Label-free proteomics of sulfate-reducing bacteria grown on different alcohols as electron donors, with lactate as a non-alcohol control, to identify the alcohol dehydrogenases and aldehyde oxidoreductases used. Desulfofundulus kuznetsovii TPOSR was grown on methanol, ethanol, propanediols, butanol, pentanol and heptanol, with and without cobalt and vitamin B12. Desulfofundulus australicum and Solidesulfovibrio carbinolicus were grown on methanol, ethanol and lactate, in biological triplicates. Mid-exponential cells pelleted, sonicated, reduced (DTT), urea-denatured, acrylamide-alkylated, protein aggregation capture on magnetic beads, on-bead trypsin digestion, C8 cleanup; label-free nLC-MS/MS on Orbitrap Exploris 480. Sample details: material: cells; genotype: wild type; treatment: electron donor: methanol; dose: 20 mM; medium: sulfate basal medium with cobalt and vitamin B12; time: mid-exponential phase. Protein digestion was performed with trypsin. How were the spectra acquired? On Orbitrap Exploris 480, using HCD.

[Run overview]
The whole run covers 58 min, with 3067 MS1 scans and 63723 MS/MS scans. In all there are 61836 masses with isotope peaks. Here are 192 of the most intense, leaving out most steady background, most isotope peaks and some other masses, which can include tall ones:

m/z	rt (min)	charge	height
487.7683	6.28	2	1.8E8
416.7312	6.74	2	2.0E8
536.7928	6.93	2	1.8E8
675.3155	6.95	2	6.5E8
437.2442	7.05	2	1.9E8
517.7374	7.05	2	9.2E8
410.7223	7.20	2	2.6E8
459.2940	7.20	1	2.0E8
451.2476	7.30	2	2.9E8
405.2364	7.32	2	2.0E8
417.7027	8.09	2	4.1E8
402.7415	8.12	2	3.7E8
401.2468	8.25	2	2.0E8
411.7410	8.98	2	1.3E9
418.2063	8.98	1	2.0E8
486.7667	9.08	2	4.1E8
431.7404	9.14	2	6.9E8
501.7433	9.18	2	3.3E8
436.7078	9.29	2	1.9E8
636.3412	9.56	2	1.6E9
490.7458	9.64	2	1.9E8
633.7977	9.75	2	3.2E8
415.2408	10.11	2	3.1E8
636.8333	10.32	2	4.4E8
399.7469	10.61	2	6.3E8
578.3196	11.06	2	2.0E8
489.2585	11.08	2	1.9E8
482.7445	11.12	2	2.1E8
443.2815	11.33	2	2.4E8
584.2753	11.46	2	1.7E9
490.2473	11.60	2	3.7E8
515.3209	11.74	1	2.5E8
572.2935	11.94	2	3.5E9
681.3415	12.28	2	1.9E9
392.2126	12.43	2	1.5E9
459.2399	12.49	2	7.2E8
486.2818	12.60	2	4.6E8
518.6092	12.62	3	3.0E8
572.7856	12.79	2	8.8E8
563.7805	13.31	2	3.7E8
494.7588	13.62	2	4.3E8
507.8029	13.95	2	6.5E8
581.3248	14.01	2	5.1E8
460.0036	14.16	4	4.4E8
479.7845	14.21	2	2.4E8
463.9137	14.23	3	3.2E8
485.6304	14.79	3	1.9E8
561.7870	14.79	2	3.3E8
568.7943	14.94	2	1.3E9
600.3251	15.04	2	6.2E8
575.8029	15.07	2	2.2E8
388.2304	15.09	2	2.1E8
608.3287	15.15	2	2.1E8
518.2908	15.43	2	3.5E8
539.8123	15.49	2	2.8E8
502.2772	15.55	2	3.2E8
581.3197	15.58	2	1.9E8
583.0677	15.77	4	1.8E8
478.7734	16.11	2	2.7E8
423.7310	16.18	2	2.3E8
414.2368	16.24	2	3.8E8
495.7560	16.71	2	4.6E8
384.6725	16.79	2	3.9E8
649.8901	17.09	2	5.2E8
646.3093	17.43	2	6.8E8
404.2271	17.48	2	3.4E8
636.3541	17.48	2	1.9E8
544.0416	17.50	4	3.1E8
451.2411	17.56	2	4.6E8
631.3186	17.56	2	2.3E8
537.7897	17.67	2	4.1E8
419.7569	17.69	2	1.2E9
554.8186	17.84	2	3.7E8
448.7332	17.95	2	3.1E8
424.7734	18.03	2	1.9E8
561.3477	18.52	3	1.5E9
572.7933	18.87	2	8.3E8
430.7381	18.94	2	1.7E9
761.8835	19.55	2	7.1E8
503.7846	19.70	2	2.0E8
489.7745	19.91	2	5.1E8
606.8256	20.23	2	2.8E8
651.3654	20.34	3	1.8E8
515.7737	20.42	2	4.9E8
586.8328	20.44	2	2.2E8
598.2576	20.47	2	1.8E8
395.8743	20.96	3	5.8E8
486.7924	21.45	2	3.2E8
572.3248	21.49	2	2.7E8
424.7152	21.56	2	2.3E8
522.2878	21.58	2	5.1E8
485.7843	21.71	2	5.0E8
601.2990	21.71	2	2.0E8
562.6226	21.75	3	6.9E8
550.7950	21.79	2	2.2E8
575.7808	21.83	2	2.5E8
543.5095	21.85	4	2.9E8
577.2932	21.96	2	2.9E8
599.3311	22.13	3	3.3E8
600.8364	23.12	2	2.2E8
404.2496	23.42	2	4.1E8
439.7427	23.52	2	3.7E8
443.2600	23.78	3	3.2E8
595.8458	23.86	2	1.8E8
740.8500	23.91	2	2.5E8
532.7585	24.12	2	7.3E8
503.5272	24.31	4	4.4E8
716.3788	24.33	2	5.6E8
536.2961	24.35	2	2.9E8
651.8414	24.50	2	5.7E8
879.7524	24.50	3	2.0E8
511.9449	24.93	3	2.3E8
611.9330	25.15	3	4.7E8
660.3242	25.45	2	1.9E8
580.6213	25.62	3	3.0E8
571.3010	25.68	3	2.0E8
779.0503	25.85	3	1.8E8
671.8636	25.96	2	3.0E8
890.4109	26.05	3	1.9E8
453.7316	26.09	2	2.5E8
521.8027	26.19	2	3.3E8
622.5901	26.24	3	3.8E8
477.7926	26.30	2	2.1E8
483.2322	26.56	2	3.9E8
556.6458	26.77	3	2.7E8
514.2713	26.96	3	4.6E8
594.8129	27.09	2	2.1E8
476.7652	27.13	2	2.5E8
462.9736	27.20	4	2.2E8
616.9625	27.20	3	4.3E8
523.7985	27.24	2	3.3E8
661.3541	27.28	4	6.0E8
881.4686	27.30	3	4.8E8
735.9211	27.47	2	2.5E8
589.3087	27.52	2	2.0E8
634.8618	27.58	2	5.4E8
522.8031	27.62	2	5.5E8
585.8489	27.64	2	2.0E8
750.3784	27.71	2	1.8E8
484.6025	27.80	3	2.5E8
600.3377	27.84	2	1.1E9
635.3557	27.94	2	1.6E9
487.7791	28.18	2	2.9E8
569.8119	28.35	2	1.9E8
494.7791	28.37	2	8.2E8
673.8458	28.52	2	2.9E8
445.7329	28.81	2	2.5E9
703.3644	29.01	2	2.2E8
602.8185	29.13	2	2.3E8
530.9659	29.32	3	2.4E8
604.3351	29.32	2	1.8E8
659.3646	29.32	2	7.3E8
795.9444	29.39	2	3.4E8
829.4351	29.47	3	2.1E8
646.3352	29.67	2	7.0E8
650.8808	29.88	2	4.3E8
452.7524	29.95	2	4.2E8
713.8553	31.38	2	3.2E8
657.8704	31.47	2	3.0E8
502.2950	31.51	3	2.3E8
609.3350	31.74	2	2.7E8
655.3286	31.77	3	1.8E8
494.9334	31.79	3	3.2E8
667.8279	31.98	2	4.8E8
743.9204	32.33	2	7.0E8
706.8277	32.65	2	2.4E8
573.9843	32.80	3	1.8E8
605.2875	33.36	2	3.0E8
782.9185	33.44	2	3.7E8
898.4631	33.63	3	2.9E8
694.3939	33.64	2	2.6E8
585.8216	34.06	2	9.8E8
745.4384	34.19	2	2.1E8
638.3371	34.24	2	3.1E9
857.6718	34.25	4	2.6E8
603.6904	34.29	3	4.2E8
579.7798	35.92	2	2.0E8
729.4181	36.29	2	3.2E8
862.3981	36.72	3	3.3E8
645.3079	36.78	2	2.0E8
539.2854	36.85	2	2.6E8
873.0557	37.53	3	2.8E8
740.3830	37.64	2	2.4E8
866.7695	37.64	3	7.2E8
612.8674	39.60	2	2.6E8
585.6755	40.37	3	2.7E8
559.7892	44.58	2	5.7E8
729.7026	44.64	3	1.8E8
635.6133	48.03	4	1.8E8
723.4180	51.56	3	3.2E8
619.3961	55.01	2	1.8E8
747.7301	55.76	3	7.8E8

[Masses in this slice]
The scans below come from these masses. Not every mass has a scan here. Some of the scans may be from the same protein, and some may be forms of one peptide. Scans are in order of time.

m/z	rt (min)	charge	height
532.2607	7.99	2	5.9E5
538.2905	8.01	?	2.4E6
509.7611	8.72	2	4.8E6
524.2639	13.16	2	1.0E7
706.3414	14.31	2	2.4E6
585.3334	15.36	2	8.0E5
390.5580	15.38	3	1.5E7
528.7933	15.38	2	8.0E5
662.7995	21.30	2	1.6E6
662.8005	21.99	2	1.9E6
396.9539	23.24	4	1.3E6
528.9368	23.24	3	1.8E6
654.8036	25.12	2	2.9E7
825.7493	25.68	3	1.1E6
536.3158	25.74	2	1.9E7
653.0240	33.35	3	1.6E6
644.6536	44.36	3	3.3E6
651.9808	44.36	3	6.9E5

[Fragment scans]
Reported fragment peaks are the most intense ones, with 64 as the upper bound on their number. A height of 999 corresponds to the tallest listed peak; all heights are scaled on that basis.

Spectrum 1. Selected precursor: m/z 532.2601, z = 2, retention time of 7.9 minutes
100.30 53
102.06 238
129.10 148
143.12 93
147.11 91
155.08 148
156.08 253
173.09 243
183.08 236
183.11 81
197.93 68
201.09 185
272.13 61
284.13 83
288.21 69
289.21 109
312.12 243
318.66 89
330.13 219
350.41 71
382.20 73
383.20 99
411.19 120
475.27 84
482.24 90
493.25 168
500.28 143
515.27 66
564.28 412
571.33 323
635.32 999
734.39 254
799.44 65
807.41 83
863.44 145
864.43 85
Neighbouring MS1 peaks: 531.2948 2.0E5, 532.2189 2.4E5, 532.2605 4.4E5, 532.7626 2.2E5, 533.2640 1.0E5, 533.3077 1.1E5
Peak labels:
147.11	y1 +K
493.25	y4 +M[Oxidation]QA
564.28	y5 +A
635.32	y6 +A
734.39	y7 +V
863.44	y8 +E
201.09	b2 +EA
330.13	b3 +E
129.10	y1-H2O
500.28	y5-CH4SO
571.33	y6-CH4SO
799.44	y8-CH4SO
183.08	b2-H2O
312.12	b3-H2O
411.19	b4-H2O
102.06	a1
173.09	a2
Proposed peptides:
1) EAEVAAM[Oxidation]QAK 0.99
From: Lon protease (lon, A0A4P6HPL7, Solidesulfovibrio carbinolicus)

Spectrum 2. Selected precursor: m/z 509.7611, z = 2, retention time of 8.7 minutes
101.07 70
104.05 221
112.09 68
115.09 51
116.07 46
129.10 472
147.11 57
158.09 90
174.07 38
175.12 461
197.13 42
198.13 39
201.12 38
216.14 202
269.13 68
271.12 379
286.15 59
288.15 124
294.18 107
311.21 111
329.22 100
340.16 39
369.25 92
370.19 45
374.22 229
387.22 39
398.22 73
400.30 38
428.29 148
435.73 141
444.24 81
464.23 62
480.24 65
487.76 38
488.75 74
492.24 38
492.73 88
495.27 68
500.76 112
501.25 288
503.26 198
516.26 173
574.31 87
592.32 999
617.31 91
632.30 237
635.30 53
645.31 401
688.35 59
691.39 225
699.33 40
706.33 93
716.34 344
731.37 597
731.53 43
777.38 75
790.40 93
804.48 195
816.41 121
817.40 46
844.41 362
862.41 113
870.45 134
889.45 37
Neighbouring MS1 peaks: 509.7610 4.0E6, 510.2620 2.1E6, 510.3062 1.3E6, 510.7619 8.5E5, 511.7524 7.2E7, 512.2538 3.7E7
Peak labels:
175.12	y1 +R
374.22	y3 +AQ
503.26	y4 +E
632.30	y5 +E
731.37	y6 +V
444.24	y7++ +R
288.15	b2 +MR
387.22	b3 +V
516.26	b4 +E
645.31	b5 +E
716.34	b6 +A
844.41	b7 +Q
158.09	y1-NH3
286.15	y2-NH3
870.45	y7-NH3
435.73	y7-NH3++
271.12	b2-NH3
370.19	b3-NH3
617.31	a5
688.35	a6
816.41	a7
500.76	p-H2O++
501.25	p-NH3++
101.07	imm(Q)
104.05	imm(M)
112.09	imm(R-NH3)
Proposed peptides:
1) MRVEEAQR 0.99
From: Lon protease (lon, A0A4P6HPL7, Solidesulfovibrio carbinolicus)
Another precursor seems to contribute: SKLVPPHGGK [z=2] - y1 147.11, b2 216.14, b3 329.22, y4 398.22, b4 428.29, y5 495.27, y6 592.32, y7 691.39, y8 804.48

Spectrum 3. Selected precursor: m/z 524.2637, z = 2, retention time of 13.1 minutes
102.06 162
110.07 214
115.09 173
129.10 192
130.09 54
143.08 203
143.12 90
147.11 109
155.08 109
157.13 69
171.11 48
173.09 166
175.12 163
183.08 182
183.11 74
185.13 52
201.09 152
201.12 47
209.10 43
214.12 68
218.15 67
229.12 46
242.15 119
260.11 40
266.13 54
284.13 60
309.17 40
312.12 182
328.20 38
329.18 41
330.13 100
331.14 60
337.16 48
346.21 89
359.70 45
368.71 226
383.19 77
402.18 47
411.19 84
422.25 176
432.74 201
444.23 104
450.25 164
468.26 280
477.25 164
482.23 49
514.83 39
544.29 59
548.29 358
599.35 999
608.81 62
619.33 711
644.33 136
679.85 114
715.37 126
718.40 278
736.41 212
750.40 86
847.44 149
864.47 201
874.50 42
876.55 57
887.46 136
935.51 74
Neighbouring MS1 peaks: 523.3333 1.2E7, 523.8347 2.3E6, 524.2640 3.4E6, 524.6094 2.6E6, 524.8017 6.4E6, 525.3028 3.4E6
Against scan 1, the neutral mass is about 15.99 Da lighter. The peaks in common include scan 1's b2, b3 and y1. Moved by the same mass: scan 1's y4 to 477.25, y5 to 548.29, y6 to 619.33, y7 to 718.40, y8 to 847.44.
Peak labels:
147.11	y1 +K
218.15	y2 +A
346.21	y3 +Q
477.25	y4 +M
548.29	y5 +A
619.33	y6 +A
718.40	y7 +V
359.70	y7++
847.44	y8 +E
201.09	b2 +EA
330.13	b3 +E
129.10	y1-H2O
130.09	y1-NH3
201.12	y2-NH3
328.20	y3-H2O
329.18	y3-NH3
183.08	b2-H2O
312.12	b3-H2O
411.19	b4-H2O
482.23	b5-H2O
102.06	a1
173.09	a2
331.14	int(AMQ)
402.18	int(AAMQ)
Proposed peptides:
1) EAEVAAMQAK 0.99
From: Lon protease (lon, A0A4P6HPL7, Solidesulfovibrio carbinolicus)
Another precursor seems to contribute: LAGAHPLVDR [z=2] - y1 175.12, b2 185.13, b3 242.15, b5 450.25, y5 599.35, y6 736.41, y8 864.47, y9 935.51

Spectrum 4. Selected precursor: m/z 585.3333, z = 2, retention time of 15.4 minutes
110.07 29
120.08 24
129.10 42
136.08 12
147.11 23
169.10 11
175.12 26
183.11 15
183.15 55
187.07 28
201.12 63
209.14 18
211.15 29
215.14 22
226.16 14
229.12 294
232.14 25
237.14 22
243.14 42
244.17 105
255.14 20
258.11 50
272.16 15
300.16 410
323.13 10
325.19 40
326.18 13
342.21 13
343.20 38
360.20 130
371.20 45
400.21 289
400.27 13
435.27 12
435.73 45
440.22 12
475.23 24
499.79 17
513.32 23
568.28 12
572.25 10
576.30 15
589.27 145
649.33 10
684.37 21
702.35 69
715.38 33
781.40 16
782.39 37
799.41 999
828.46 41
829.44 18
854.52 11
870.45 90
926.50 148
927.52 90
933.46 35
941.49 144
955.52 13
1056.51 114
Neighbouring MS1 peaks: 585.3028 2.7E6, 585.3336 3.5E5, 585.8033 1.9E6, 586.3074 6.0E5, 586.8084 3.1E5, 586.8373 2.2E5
Peak labels:
147.11	y1 +K
244.17	y2 +P
715.38	y6
828.46	y7 +L
927.52	y8 +V
243.14	b2 +IE
342.21	b3 +V
926.50	b8
129.10	y1-H2O
226.16	y2-H2O
215.14	a2
Proposed peptides:
1) IEVLAERDPK 0.90
From: Lon protease (lon, A0A4P6HPL7, Solidesulfovibrio carbinolicus)
Another precursor seems to contribute: IDAAPINDGAGR [z=2] - y1 175.12, b2 229.12, y2 232.14, b3 300.16, y4 360.20, b4 371.20, y5 475.23, y6 589.27, y7 702.35, y8 799.41, y9 870.45, y10 941.49, y11 1056.51

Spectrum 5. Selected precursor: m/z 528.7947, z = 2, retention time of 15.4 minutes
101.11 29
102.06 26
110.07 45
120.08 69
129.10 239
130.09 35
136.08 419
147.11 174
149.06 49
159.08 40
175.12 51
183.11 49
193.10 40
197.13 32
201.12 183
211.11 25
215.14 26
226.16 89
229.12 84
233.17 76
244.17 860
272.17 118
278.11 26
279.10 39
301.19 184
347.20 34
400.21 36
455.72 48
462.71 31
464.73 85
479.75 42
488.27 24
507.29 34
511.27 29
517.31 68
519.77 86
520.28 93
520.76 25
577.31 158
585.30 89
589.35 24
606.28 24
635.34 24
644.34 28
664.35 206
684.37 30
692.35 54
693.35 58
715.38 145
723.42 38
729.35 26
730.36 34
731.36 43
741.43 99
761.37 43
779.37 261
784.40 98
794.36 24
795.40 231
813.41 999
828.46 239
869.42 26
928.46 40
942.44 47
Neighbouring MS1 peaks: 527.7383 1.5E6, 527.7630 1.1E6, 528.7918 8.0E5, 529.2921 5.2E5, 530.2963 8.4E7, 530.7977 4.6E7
Compared with scan 4, this peptide measures about 113.08 Da lighter. The two peak together, so the shorter may have broken off the longer in the ion source. The peaks in common include scan 4's y1, y2, y6 and y7. Moved by the same mass: scan 4's b8 to 813.41 (b7 here).
Peak labels:
147.11	y1 +K
244.17	y2 +P
644.34	y5 +ERD
715.38	y6 +A
828.46	y7 +L
229.12	b2 +EV
813.41	b7
129.10	y1-H2O
130.09	y1-NH3
226.16	y2-H2O
211.11	b2-H2O
795.40	b7-H2O
102.06	a1
201.12	a2
520.28	p-NH3++
101.11	imm(K)
Proposed peptides:
1) EVLAERDPK 0.98
From: Lon protease (lon, A0A4P6HPL7, Solidesulfovibrio carbinolicus)

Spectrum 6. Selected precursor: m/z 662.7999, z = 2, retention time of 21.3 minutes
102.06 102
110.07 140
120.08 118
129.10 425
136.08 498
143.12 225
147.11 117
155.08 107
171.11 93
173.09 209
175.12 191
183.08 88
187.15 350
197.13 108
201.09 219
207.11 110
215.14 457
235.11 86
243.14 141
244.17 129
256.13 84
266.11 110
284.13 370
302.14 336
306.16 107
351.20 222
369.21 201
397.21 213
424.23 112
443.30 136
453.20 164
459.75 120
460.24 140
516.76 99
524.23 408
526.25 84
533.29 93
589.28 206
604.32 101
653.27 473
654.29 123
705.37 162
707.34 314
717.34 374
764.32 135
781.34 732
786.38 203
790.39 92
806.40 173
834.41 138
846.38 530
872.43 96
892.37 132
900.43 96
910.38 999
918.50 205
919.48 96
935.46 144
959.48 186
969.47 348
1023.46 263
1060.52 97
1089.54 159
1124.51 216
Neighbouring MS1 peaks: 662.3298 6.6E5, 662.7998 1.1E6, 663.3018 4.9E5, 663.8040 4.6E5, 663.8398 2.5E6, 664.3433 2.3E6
Peak labels:
175.12	y1 +R
306.16	y2 +M
453.20	y3 +M[Oxidation]
524.23	y4 +A
653.27	y5 +E
781.34	y6 +Q
910.38	y7 +E
1023.46	y8 +L
1124.51	y9 +T
201.09	b2 +EA
302.14	b3 +T
717.34	y6-CH4SO
764.32	y6-NH3
846.38	y7-CH4SO
892.37	y7-H2O
589.28	y10-H2O++
183.08	b2-H2O
284.13	b3-H2O
397.21	b4-H2O
526.25	b5-H2O
102.06	a1
173.09	a2
654.29	p-NH3++
187.15	int(TL-CO)
197.13	int(TL-H2O)
215.14	int(TL)
243.14	int(LE)
Proposed peptides:
1) EATLEQEAM[Oxidation]MR 0.90
2) EATLEQEAMM[Oxidation]R 0.10
The fragments leave the site open.
From: Lon protease (lon, A0A4P6HPL7, Solidesulfovibrio carbinolicus)

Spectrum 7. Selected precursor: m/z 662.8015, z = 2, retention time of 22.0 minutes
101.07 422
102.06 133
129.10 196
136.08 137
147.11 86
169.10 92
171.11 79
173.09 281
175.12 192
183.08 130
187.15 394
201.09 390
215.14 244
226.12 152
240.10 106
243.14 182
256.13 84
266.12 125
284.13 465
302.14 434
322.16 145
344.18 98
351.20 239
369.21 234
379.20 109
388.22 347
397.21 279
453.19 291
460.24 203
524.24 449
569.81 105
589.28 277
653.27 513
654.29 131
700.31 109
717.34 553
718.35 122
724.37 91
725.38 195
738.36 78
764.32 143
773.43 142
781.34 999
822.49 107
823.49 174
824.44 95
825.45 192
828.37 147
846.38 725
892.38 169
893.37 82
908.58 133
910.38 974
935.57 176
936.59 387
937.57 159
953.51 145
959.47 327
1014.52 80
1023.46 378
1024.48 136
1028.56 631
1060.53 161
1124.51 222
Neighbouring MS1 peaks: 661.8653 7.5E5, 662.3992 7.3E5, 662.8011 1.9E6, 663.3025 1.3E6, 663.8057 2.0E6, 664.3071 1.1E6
Same precursor as scan 6. A modification may sit on another residue here, which would move the fragments between the two sites. The peaks in common include that scan's y1, y3, y4, y5, y6, y7, y8 and y9.
Peak labels:
175.12	y1 +R
322.16	y2 +M[Oxidation]
453.19	y3 +M
524.24	y4 +A
653.27	y5 +E
781.34	y6 +Q
910.38	y7 +E
1023.46	y8 +L
1124.51	y9 +T
201.09	b2 +EA
302.14	b3 +T
460.24	y4-CH4SO
717.34	y6-CH4SO
764.32	y6-NH3
846.38	y7-CH4SO
892.38	y7-H2O
959.47	y8-CH4SO
589.28	y10-H2O++
183.08	b2-H2O
284.13	b3-H2O
397.21	b4-H2O
102.06	a1
173.09	a2
654.29	p-NH3++
187.15	int(TL-CO)
215.14	int(TL)
243.14	int(LE)
344.18	int(TLE)
101.07	imm(Q)
Proposed peptides:
1) EATLEQEAMM[Oxidation]R 0.85
2) EATLEQEAM[Oxidation]MR 0.10
The fragments leave the site open.
From: Lon protease (lon, A0A4P6HPL7, Solidesulfovibrio carbinolicus)

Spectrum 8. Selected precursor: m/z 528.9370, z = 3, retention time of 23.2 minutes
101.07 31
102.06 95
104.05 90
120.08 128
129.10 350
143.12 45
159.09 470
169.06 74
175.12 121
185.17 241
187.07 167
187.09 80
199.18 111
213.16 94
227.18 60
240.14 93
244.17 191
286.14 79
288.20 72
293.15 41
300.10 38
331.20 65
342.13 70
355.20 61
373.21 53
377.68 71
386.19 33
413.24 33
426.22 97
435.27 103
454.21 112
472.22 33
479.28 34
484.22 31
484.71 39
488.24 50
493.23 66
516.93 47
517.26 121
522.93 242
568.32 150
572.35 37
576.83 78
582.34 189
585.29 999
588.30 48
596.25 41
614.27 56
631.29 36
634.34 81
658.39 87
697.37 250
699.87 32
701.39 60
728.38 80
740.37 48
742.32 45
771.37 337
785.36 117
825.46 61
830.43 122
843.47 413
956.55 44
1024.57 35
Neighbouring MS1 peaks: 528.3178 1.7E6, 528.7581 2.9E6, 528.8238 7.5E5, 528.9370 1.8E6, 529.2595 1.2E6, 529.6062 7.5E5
Peak labels:
175.12	y1 +R
288.20	y2 +L
435.27	y3 +F
582.34	y4 +F
697.37	y5 +D
825.46	y6 +K
413.24	y6++
1024.57	y8 +AQ
576.83	y9++ +K
634.34	y10++ +D
699.87	y11++ +M
728.38	y12++ +G
187.07	b2 +EG
568.32	y9-NH3++
169.06	b2-H2O
300.10	b3-H2O
614.27	b6-H2O
742.32	b7-H2O
493.23	b9-H2O++
102.06	a1
522.93	p-H2O+++
101.07	imm(Q)
104.05	imm(M)
120.08	imm(F)
Proposed peptides:
1) EGMDKAQKDFFLR 0.99
From: Lon protease (lon, A0A4P6HPL7, Solidesulfovibrio carbinolicus)
Another precursor seems to contribute: EGVWPDEPK [z=2] - y2 244.17, b3 286.14, y3 373.21, b4 472.22, y4 488.24, y5 585.29, y6 771.37

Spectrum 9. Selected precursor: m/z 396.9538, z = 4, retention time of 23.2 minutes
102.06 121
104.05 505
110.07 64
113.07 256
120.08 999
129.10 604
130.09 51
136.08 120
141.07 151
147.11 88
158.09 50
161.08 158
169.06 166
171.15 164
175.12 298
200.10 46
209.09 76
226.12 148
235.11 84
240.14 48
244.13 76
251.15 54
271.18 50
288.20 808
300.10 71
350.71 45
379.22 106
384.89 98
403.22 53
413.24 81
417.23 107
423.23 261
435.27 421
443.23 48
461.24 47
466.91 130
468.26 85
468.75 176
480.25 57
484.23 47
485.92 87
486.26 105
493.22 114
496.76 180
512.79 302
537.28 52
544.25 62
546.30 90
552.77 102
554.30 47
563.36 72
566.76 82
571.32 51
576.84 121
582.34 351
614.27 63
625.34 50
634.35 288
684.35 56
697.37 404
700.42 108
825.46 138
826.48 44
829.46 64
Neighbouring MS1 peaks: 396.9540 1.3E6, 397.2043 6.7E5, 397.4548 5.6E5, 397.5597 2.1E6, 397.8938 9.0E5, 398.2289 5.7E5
Same neutral mass as scan 8, in a different charge state and at about the same time. The peaks in common include scan 8's y2, y3, y4, y5, y6, y6++, y9++ and y10++.
Peak labels:
175.12	y1 +R
288.20	y2 +L
435.27	y3 +F
582.34	y4 +F
697.37	y5 +D
825.46	y6 +K
413.24	y6++
512.79	y8++ +AQ
576.84	y9++ +K
384.89	y9+++
634.35	y10++ +D
423.23	y10+++
466.91	y11+++ +M
485.92	y12+++ +G
158.09	y1-NH3
271.18	y2-NH3
468.26	y7-H2O++
468.75	y7-NH3++
625.34	y10-H2O++
169.06	b2-H2O
300.10	b3-H2O
614.27	b6-H2O
493.22	b9-H2O++
566.76	b10-H2O++
102.06	a1
200.10	int(AQ)
244.13	int(DK)
104.05	imm(M)
120.08	imm(F)
486.26	y12+++ 13C
Proposed peptides:
1) EGMDKAQKDFFLR 0.99
From: Lon protease (lon, A0A4P6HPL7, Solidesulfovibrio carbinolicus)

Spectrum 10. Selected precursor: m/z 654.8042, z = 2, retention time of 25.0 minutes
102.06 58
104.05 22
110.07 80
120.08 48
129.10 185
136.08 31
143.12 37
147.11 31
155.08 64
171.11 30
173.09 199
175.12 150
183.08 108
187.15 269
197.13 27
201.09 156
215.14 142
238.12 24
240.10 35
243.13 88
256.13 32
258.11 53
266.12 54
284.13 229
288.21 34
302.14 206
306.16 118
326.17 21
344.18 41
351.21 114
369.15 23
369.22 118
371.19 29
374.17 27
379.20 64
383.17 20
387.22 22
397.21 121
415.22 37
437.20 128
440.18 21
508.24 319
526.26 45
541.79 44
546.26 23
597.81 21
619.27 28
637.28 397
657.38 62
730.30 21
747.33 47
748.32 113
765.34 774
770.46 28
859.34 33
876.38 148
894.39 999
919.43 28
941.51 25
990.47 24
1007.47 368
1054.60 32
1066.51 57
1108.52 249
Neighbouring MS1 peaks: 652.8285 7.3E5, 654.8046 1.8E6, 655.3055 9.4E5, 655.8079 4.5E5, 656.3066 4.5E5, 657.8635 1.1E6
Relative to scan 6, this peptide measures about 15.99 Da lighter. Recurring here: scan 6's b2, b3, y1 and y2. Moved by the same mass: scan 6's y3 to 437.20, y4 to 508.24, y5 to 637.28, y6 to 765.34, y7 to 894.39.
Peak labels:
175.12	y1 +R
306.16	y2 +M
437.20	y3 +M
508.24	y4 +A
637.28	y5 +E
765.34	y6 +Q
383.17	y6++
894.39	y7 +E
1007.47	y8 +L
1108.52	y9 +T
201.09	b2 +EA
302.14	b3 +T
415.22	b4 +L
619.27	y5-H2O
747.33	y6-H2O
748.32	y6-NH3
374.17	y6-H2O++
876.38	y7-H2O
183.08	b2-H2O
284.13	b3-H2O
397.21	b4-H2O
526.26	b5-H2O
102.06	a1
173.09	a2
387.22	a4
187.15	int(TL-CO)
197.13	int(TL-H2O)
215.14	int(TL)
240.10	int(EQ-H2O)
243.13	int(LE)
258.11	int(EQ)
326.17	int(TLE-H2O)
344.18	int(TLE)
371.19	int(LEQ)
104.05	imm(M)
Proposed peptides:
1) EATLEQEAMMR 0.99
From: Lon protease (lon, A0A4P6HPL7, Solidesulfovibrio carbinolicus)

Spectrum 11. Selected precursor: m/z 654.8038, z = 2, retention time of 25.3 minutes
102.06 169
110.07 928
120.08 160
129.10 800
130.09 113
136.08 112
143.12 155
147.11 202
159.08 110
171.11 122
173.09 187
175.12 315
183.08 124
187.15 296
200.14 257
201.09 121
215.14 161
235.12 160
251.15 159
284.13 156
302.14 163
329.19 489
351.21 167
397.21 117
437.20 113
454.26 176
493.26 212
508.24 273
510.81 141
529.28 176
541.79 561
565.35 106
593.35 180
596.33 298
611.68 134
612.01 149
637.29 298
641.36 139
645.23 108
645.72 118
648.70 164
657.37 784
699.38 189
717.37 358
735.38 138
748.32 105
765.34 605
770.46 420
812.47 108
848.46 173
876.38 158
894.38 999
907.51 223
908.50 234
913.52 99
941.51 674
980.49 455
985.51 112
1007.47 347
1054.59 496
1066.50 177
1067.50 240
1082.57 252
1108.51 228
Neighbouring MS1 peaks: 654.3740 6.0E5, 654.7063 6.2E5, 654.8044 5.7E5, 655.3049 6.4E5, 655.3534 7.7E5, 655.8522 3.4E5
The same precursor as scan 10 and at about the same time. Shared peaks include that scan's y1, y3, y4, y5, y6, y7, y8 and y9.
Peak labels:
175.12	y1 +R
437.20	y3 +MM
508.24	y4 +A
637.29	y5 +E
765.34	y6 +Q
894.38	y7 +E
1007.47	y8 +L
1108.51	y9 +T
201.09	b2 +EA
302.14	b3 +T
748.32	y6-NH3
876.38	y7-H2O
183.08	b2-H2O
284.13	b3-H2O
397.21	b4-H2O
102.06	a1
173.09	a2
Proposed peptides:
1) EATLEQEAMMR 0.99
From: Lon protease (lon, A0A4P6HPL7, Solidesulfovibrio carbinolicus)
Another precursor seems to contribute: ASLRDGVLELHLPRQEK [z=3] - y1 147.11, b2 159.08, y5 657.37, b7 699.38, y6 770.46, b8 812.47, y7 907.51, b9 941.51, b10 1054.59

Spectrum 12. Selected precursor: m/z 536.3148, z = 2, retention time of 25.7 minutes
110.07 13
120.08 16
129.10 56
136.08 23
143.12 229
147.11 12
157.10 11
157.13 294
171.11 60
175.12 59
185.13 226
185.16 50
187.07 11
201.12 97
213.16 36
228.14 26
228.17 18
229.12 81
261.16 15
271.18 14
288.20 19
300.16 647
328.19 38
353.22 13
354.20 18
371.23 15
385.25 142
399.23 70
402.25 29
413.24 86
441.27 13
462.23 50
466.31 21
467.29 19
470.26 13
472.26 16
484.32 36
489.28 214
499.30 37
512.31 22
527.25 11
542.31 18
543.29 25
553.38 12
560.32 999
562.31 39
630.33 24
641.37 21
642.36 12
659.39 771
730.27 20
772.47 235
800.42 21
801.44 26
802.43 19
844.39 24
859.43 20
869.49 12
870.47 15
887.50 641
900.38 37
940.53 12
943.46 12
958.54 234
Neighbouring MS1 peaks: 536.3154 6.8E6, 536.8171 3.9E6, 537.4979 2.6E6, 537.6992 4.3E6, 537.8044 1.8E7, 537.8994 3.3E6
Peak labels:
175.12	y1 +R
288.20	y2 +L
402.25	y3 +N
489.28	y4 +S
560.32	y5 +A
659.39	y6 +V
772.47	y7 +L
887.50	y8 +D
958.54	y9 +A
185.13	b2 +LA
300.16	b3 +D
413.24	b4 +L
512.31	b5 +V
271.18	y2-NH3
472.26	y4-NH3
542.31	y5-H2O
543.29	y5-NH3
641.37	y6-H2O
642.36	y6-NH3
869.49	y8-H2O
870.47	y8-NH3
940.53	y9-H2O
157.13	a2
385.25	a4
484.32	a5
143.12	int(VA-CO)
171.11	int(VA)
187.07	int(AD)
201.12	int(DL-CO)
213.16	int(LV)
228.14	int(NL)
229.12	int(DL)
328.19	int(DLV)
371.23	int(LVAS)
399.23	int(ADLV)
Proposed peptides:
1) LADLVASNLR 0.99
From: Lon protease (lon, A0A4P6HPL7, Solidesulfovibrio carbinolicus)
Another precursor seems to contribute: PKTILIVDDDPNIR [z=3] - y4 499.30, b5 553.38, y7 844.39, y8 943.46

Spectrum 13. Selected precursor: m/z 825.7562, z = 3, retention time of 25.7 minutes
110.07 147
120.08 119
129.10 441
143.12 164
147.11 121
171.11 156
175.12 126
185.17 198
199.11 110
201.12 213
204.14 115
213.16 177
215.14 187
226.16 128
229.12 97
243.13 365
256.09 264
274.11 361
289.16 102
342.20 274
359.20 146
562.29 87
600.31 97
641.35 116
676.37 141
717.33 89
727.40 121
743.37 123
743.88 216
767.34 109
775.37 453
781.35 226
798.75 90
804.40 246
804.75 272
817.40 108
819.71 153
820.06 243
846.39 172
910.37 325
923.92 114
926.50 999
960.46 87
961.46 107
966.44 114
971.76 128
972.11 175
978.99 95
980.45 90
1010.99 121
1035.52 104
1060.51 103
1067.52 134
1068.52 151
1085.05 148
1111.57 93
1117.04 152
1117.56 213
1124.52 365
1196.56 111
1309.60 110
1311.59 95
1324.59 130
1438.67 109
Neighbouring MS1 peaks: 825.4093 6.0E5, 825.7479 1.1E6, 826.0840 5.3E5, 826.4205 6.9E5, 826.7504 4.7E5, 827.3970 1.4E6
Relative to scan 7, this peptide measures about 1150.66 Da heavier. Recurring here: that scan's y1, y6, y7 and y9.
Peak labels:
175.12	y1 +R
781.35	y6
910.37	y7 +E
1124.52	y9 +TL
1324.59	y11 +EA
775.37	y13++ +PK
1010.99	y17++
1067.52	y18++ +L
1117.04	y19++ +V
243.13	b2 +IE
342.20	b3 +V
926.50	b8
676.37	b12++
1060.51	y9-CH4SO
966.44	y16-H2O++
978.99	y17-CH4SO++
1035.52	y18-CH4SO++
1085.05	y19-CH4SO++
215.14	a2
820.06	p-NH3+++
Proposed peptides:
1) IEVLAERDPKEATLEQEAM[Oxidation]MR 0.50
2) IEVLAERDPKEATLEQEAMM[Oxidation]R 0.40
The fragments leave the site open.
From: Lon protease (lon, A0A4P6HPL7, Solidesulfovibrio carbinolicus)

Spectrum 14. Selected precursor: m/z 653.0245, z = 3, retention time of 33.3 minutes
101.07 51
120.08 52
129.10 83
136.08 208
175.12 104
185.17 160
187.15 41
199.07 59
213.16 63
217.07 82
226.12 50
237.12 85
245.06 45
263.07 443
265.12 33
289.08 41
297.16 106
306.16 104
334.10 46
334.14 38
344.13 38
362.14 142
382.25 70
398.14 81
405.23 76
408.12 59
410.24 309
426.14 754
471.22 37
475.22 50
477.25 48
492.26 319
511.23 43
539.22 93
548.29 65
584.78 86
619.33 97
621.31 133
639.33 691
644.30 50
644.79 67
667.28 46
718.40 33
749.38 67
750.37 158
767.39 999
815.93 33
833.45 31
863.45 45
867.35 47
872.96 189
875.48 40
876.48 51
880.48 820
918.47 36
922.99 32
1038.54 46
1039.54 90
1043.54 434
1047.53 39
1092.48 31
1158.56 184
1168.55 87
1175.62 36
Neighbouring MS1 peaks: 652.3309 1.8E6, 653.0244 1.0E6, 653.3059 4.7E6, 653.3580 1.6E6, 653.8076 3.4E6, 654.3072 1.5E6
Relative to scan 3, this peptide measures about 909.54 Da heavier. Recurring here: scan 3's y4, y5, y6 and y7.
Peak labels:
477.25	y4
548.29	y5 +A
619.33	y6 +A
718.40	y7 +V
918.47	y9 +AE
1047.53	y10 +E
1175.62	y11 +K
815.93	y15++
872.96	y16++ +N
213.16	b2 +LV
129.10	y1-H2O
185.17	a2
101.07	imm(Q)
Proposed peptides:
1) LVNDQLVKEAEVAAMQAK 0.90
From: Lon protease (lon, A0A4P6HPL7, Solidesulfovibrio carbinolicus)
Another precursor seems to contribute: M[Oxidation]DYLQFSVMR [z=2] - y1 175.12, b2 263.07, y2 306.16, y3 405.23, b3 426.14, y4 492.26, b4 539.22, y5 639.33, b5 667.28, y6 767.39, y7 880.48, y8 1043.54, y9 1158.56

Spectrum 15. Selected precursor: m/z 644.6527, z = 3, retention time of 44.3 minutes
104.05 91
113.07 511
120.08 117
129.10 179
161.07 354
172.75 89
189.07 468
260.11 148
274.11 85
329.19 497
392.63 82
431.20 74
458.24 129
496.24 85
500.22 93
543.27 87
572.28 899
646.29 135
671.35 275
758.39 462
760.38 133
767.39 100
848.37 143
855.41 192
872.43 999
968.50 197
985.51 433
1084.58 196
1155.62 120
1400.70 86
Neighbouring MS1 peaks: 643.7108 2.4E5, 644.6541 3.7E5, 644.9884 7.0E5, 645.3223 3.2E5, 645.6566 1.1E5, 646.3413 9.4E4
Peak labels:
329.19	y3 +PGR
458.24	y4 +E
572.28	y5 +N
671.35	y6 +V
758.39	y7 +S
872.43	y8 +N
985.51	y9 +L
1084.58	y10 +V
1155.62	y11 +A
189.07	b2 +GM
260.11	b3 +A
646.29	b7
848.37	b9 +MA
855.41	y8-NH3
968.50	y9-NH3
161.07	a2
274.11	int(SAD)
431.20	int(ADIM)
104.05	imm(M)
Proposed peptides:
1) GMASADIMAVLNSVNEPGR 0.99
From: Lon protease (lon, A0A4P6HPL7, Solidesulfovibrio carbinolicus)

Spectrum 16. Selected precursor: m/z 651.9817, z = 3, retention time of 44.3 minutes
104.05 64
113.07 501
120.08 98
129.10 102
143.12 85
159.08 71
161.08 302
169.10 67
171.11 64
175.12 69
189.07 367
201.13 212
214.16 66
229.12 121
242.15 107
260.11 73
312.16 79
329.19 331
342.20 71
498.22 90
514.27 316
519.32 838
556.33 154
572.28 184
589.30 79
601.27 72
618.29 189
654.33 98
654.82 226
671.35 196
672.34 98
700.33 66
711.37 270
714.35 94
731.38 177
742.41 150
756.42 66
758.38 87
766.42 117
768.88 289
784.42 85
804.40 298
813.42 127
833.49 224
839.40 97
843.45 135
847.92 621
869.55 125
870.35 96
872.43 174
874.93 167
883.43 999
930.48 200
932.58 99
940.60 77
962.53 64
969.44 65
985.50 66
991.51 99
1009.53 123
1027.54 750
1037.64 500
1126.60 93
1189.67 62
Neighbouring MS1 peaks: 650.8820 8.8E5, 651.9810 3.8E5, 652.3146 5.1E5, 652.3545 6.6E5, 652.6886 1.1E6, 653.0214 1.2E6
Peak labels: no assignments
Proposed peptides: none found

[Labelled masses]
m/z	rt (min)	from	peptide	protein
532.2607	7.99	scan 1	EAEVAAM[Oxidation]QAK	lon
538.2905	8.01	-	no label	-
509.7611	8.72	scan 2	MRVEEAQR	lon
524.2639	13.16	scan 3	EAEVAAMQAK	lon
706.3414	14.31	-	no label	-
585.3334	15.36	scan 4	IEVLAERDPK	lon
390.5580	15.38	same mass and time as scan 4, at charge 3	IEVLAERDPK	lon
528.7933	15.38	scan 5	EVLAERDPK	lon
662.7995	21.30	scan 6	EATLEQEAM[Oxidation]MR (site uncertain)	lon
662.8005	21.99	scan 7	EATLEQEAMM[Oxidation]R (site uncertain)	lon
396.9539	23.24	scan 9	EGMDKAQKDFFLR	lon
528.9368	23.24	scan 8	EGMDKAQKDFFLR	lon
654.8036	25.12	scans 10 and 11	EATLEQEAMMR	lon
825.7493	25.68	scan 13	IEVLAERDPKEATLEQEAM[Oxidation]MR (site uncertain)	lon
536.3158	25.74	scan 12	LADLVASNLR	lon
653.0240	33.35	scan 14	LVNDQLVKEAEVAAMQAK	lon
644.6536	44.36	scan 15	GMASADIMAVLNSVNEPGR	lon
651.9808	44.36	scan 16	no label	-

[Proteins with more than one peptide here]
- Scans 1, 2, 3, 4, 5, 6, 7, 8, 9, 10, 11, 12, 13, 14 and 15: 10 peptides of Lon protease (lon, A0A4P6HPL7, Solidesulfovibrio carbinolicus). These scans cover residues 142-162, 176-212, 225-242 and 249-261 of its 808 residues.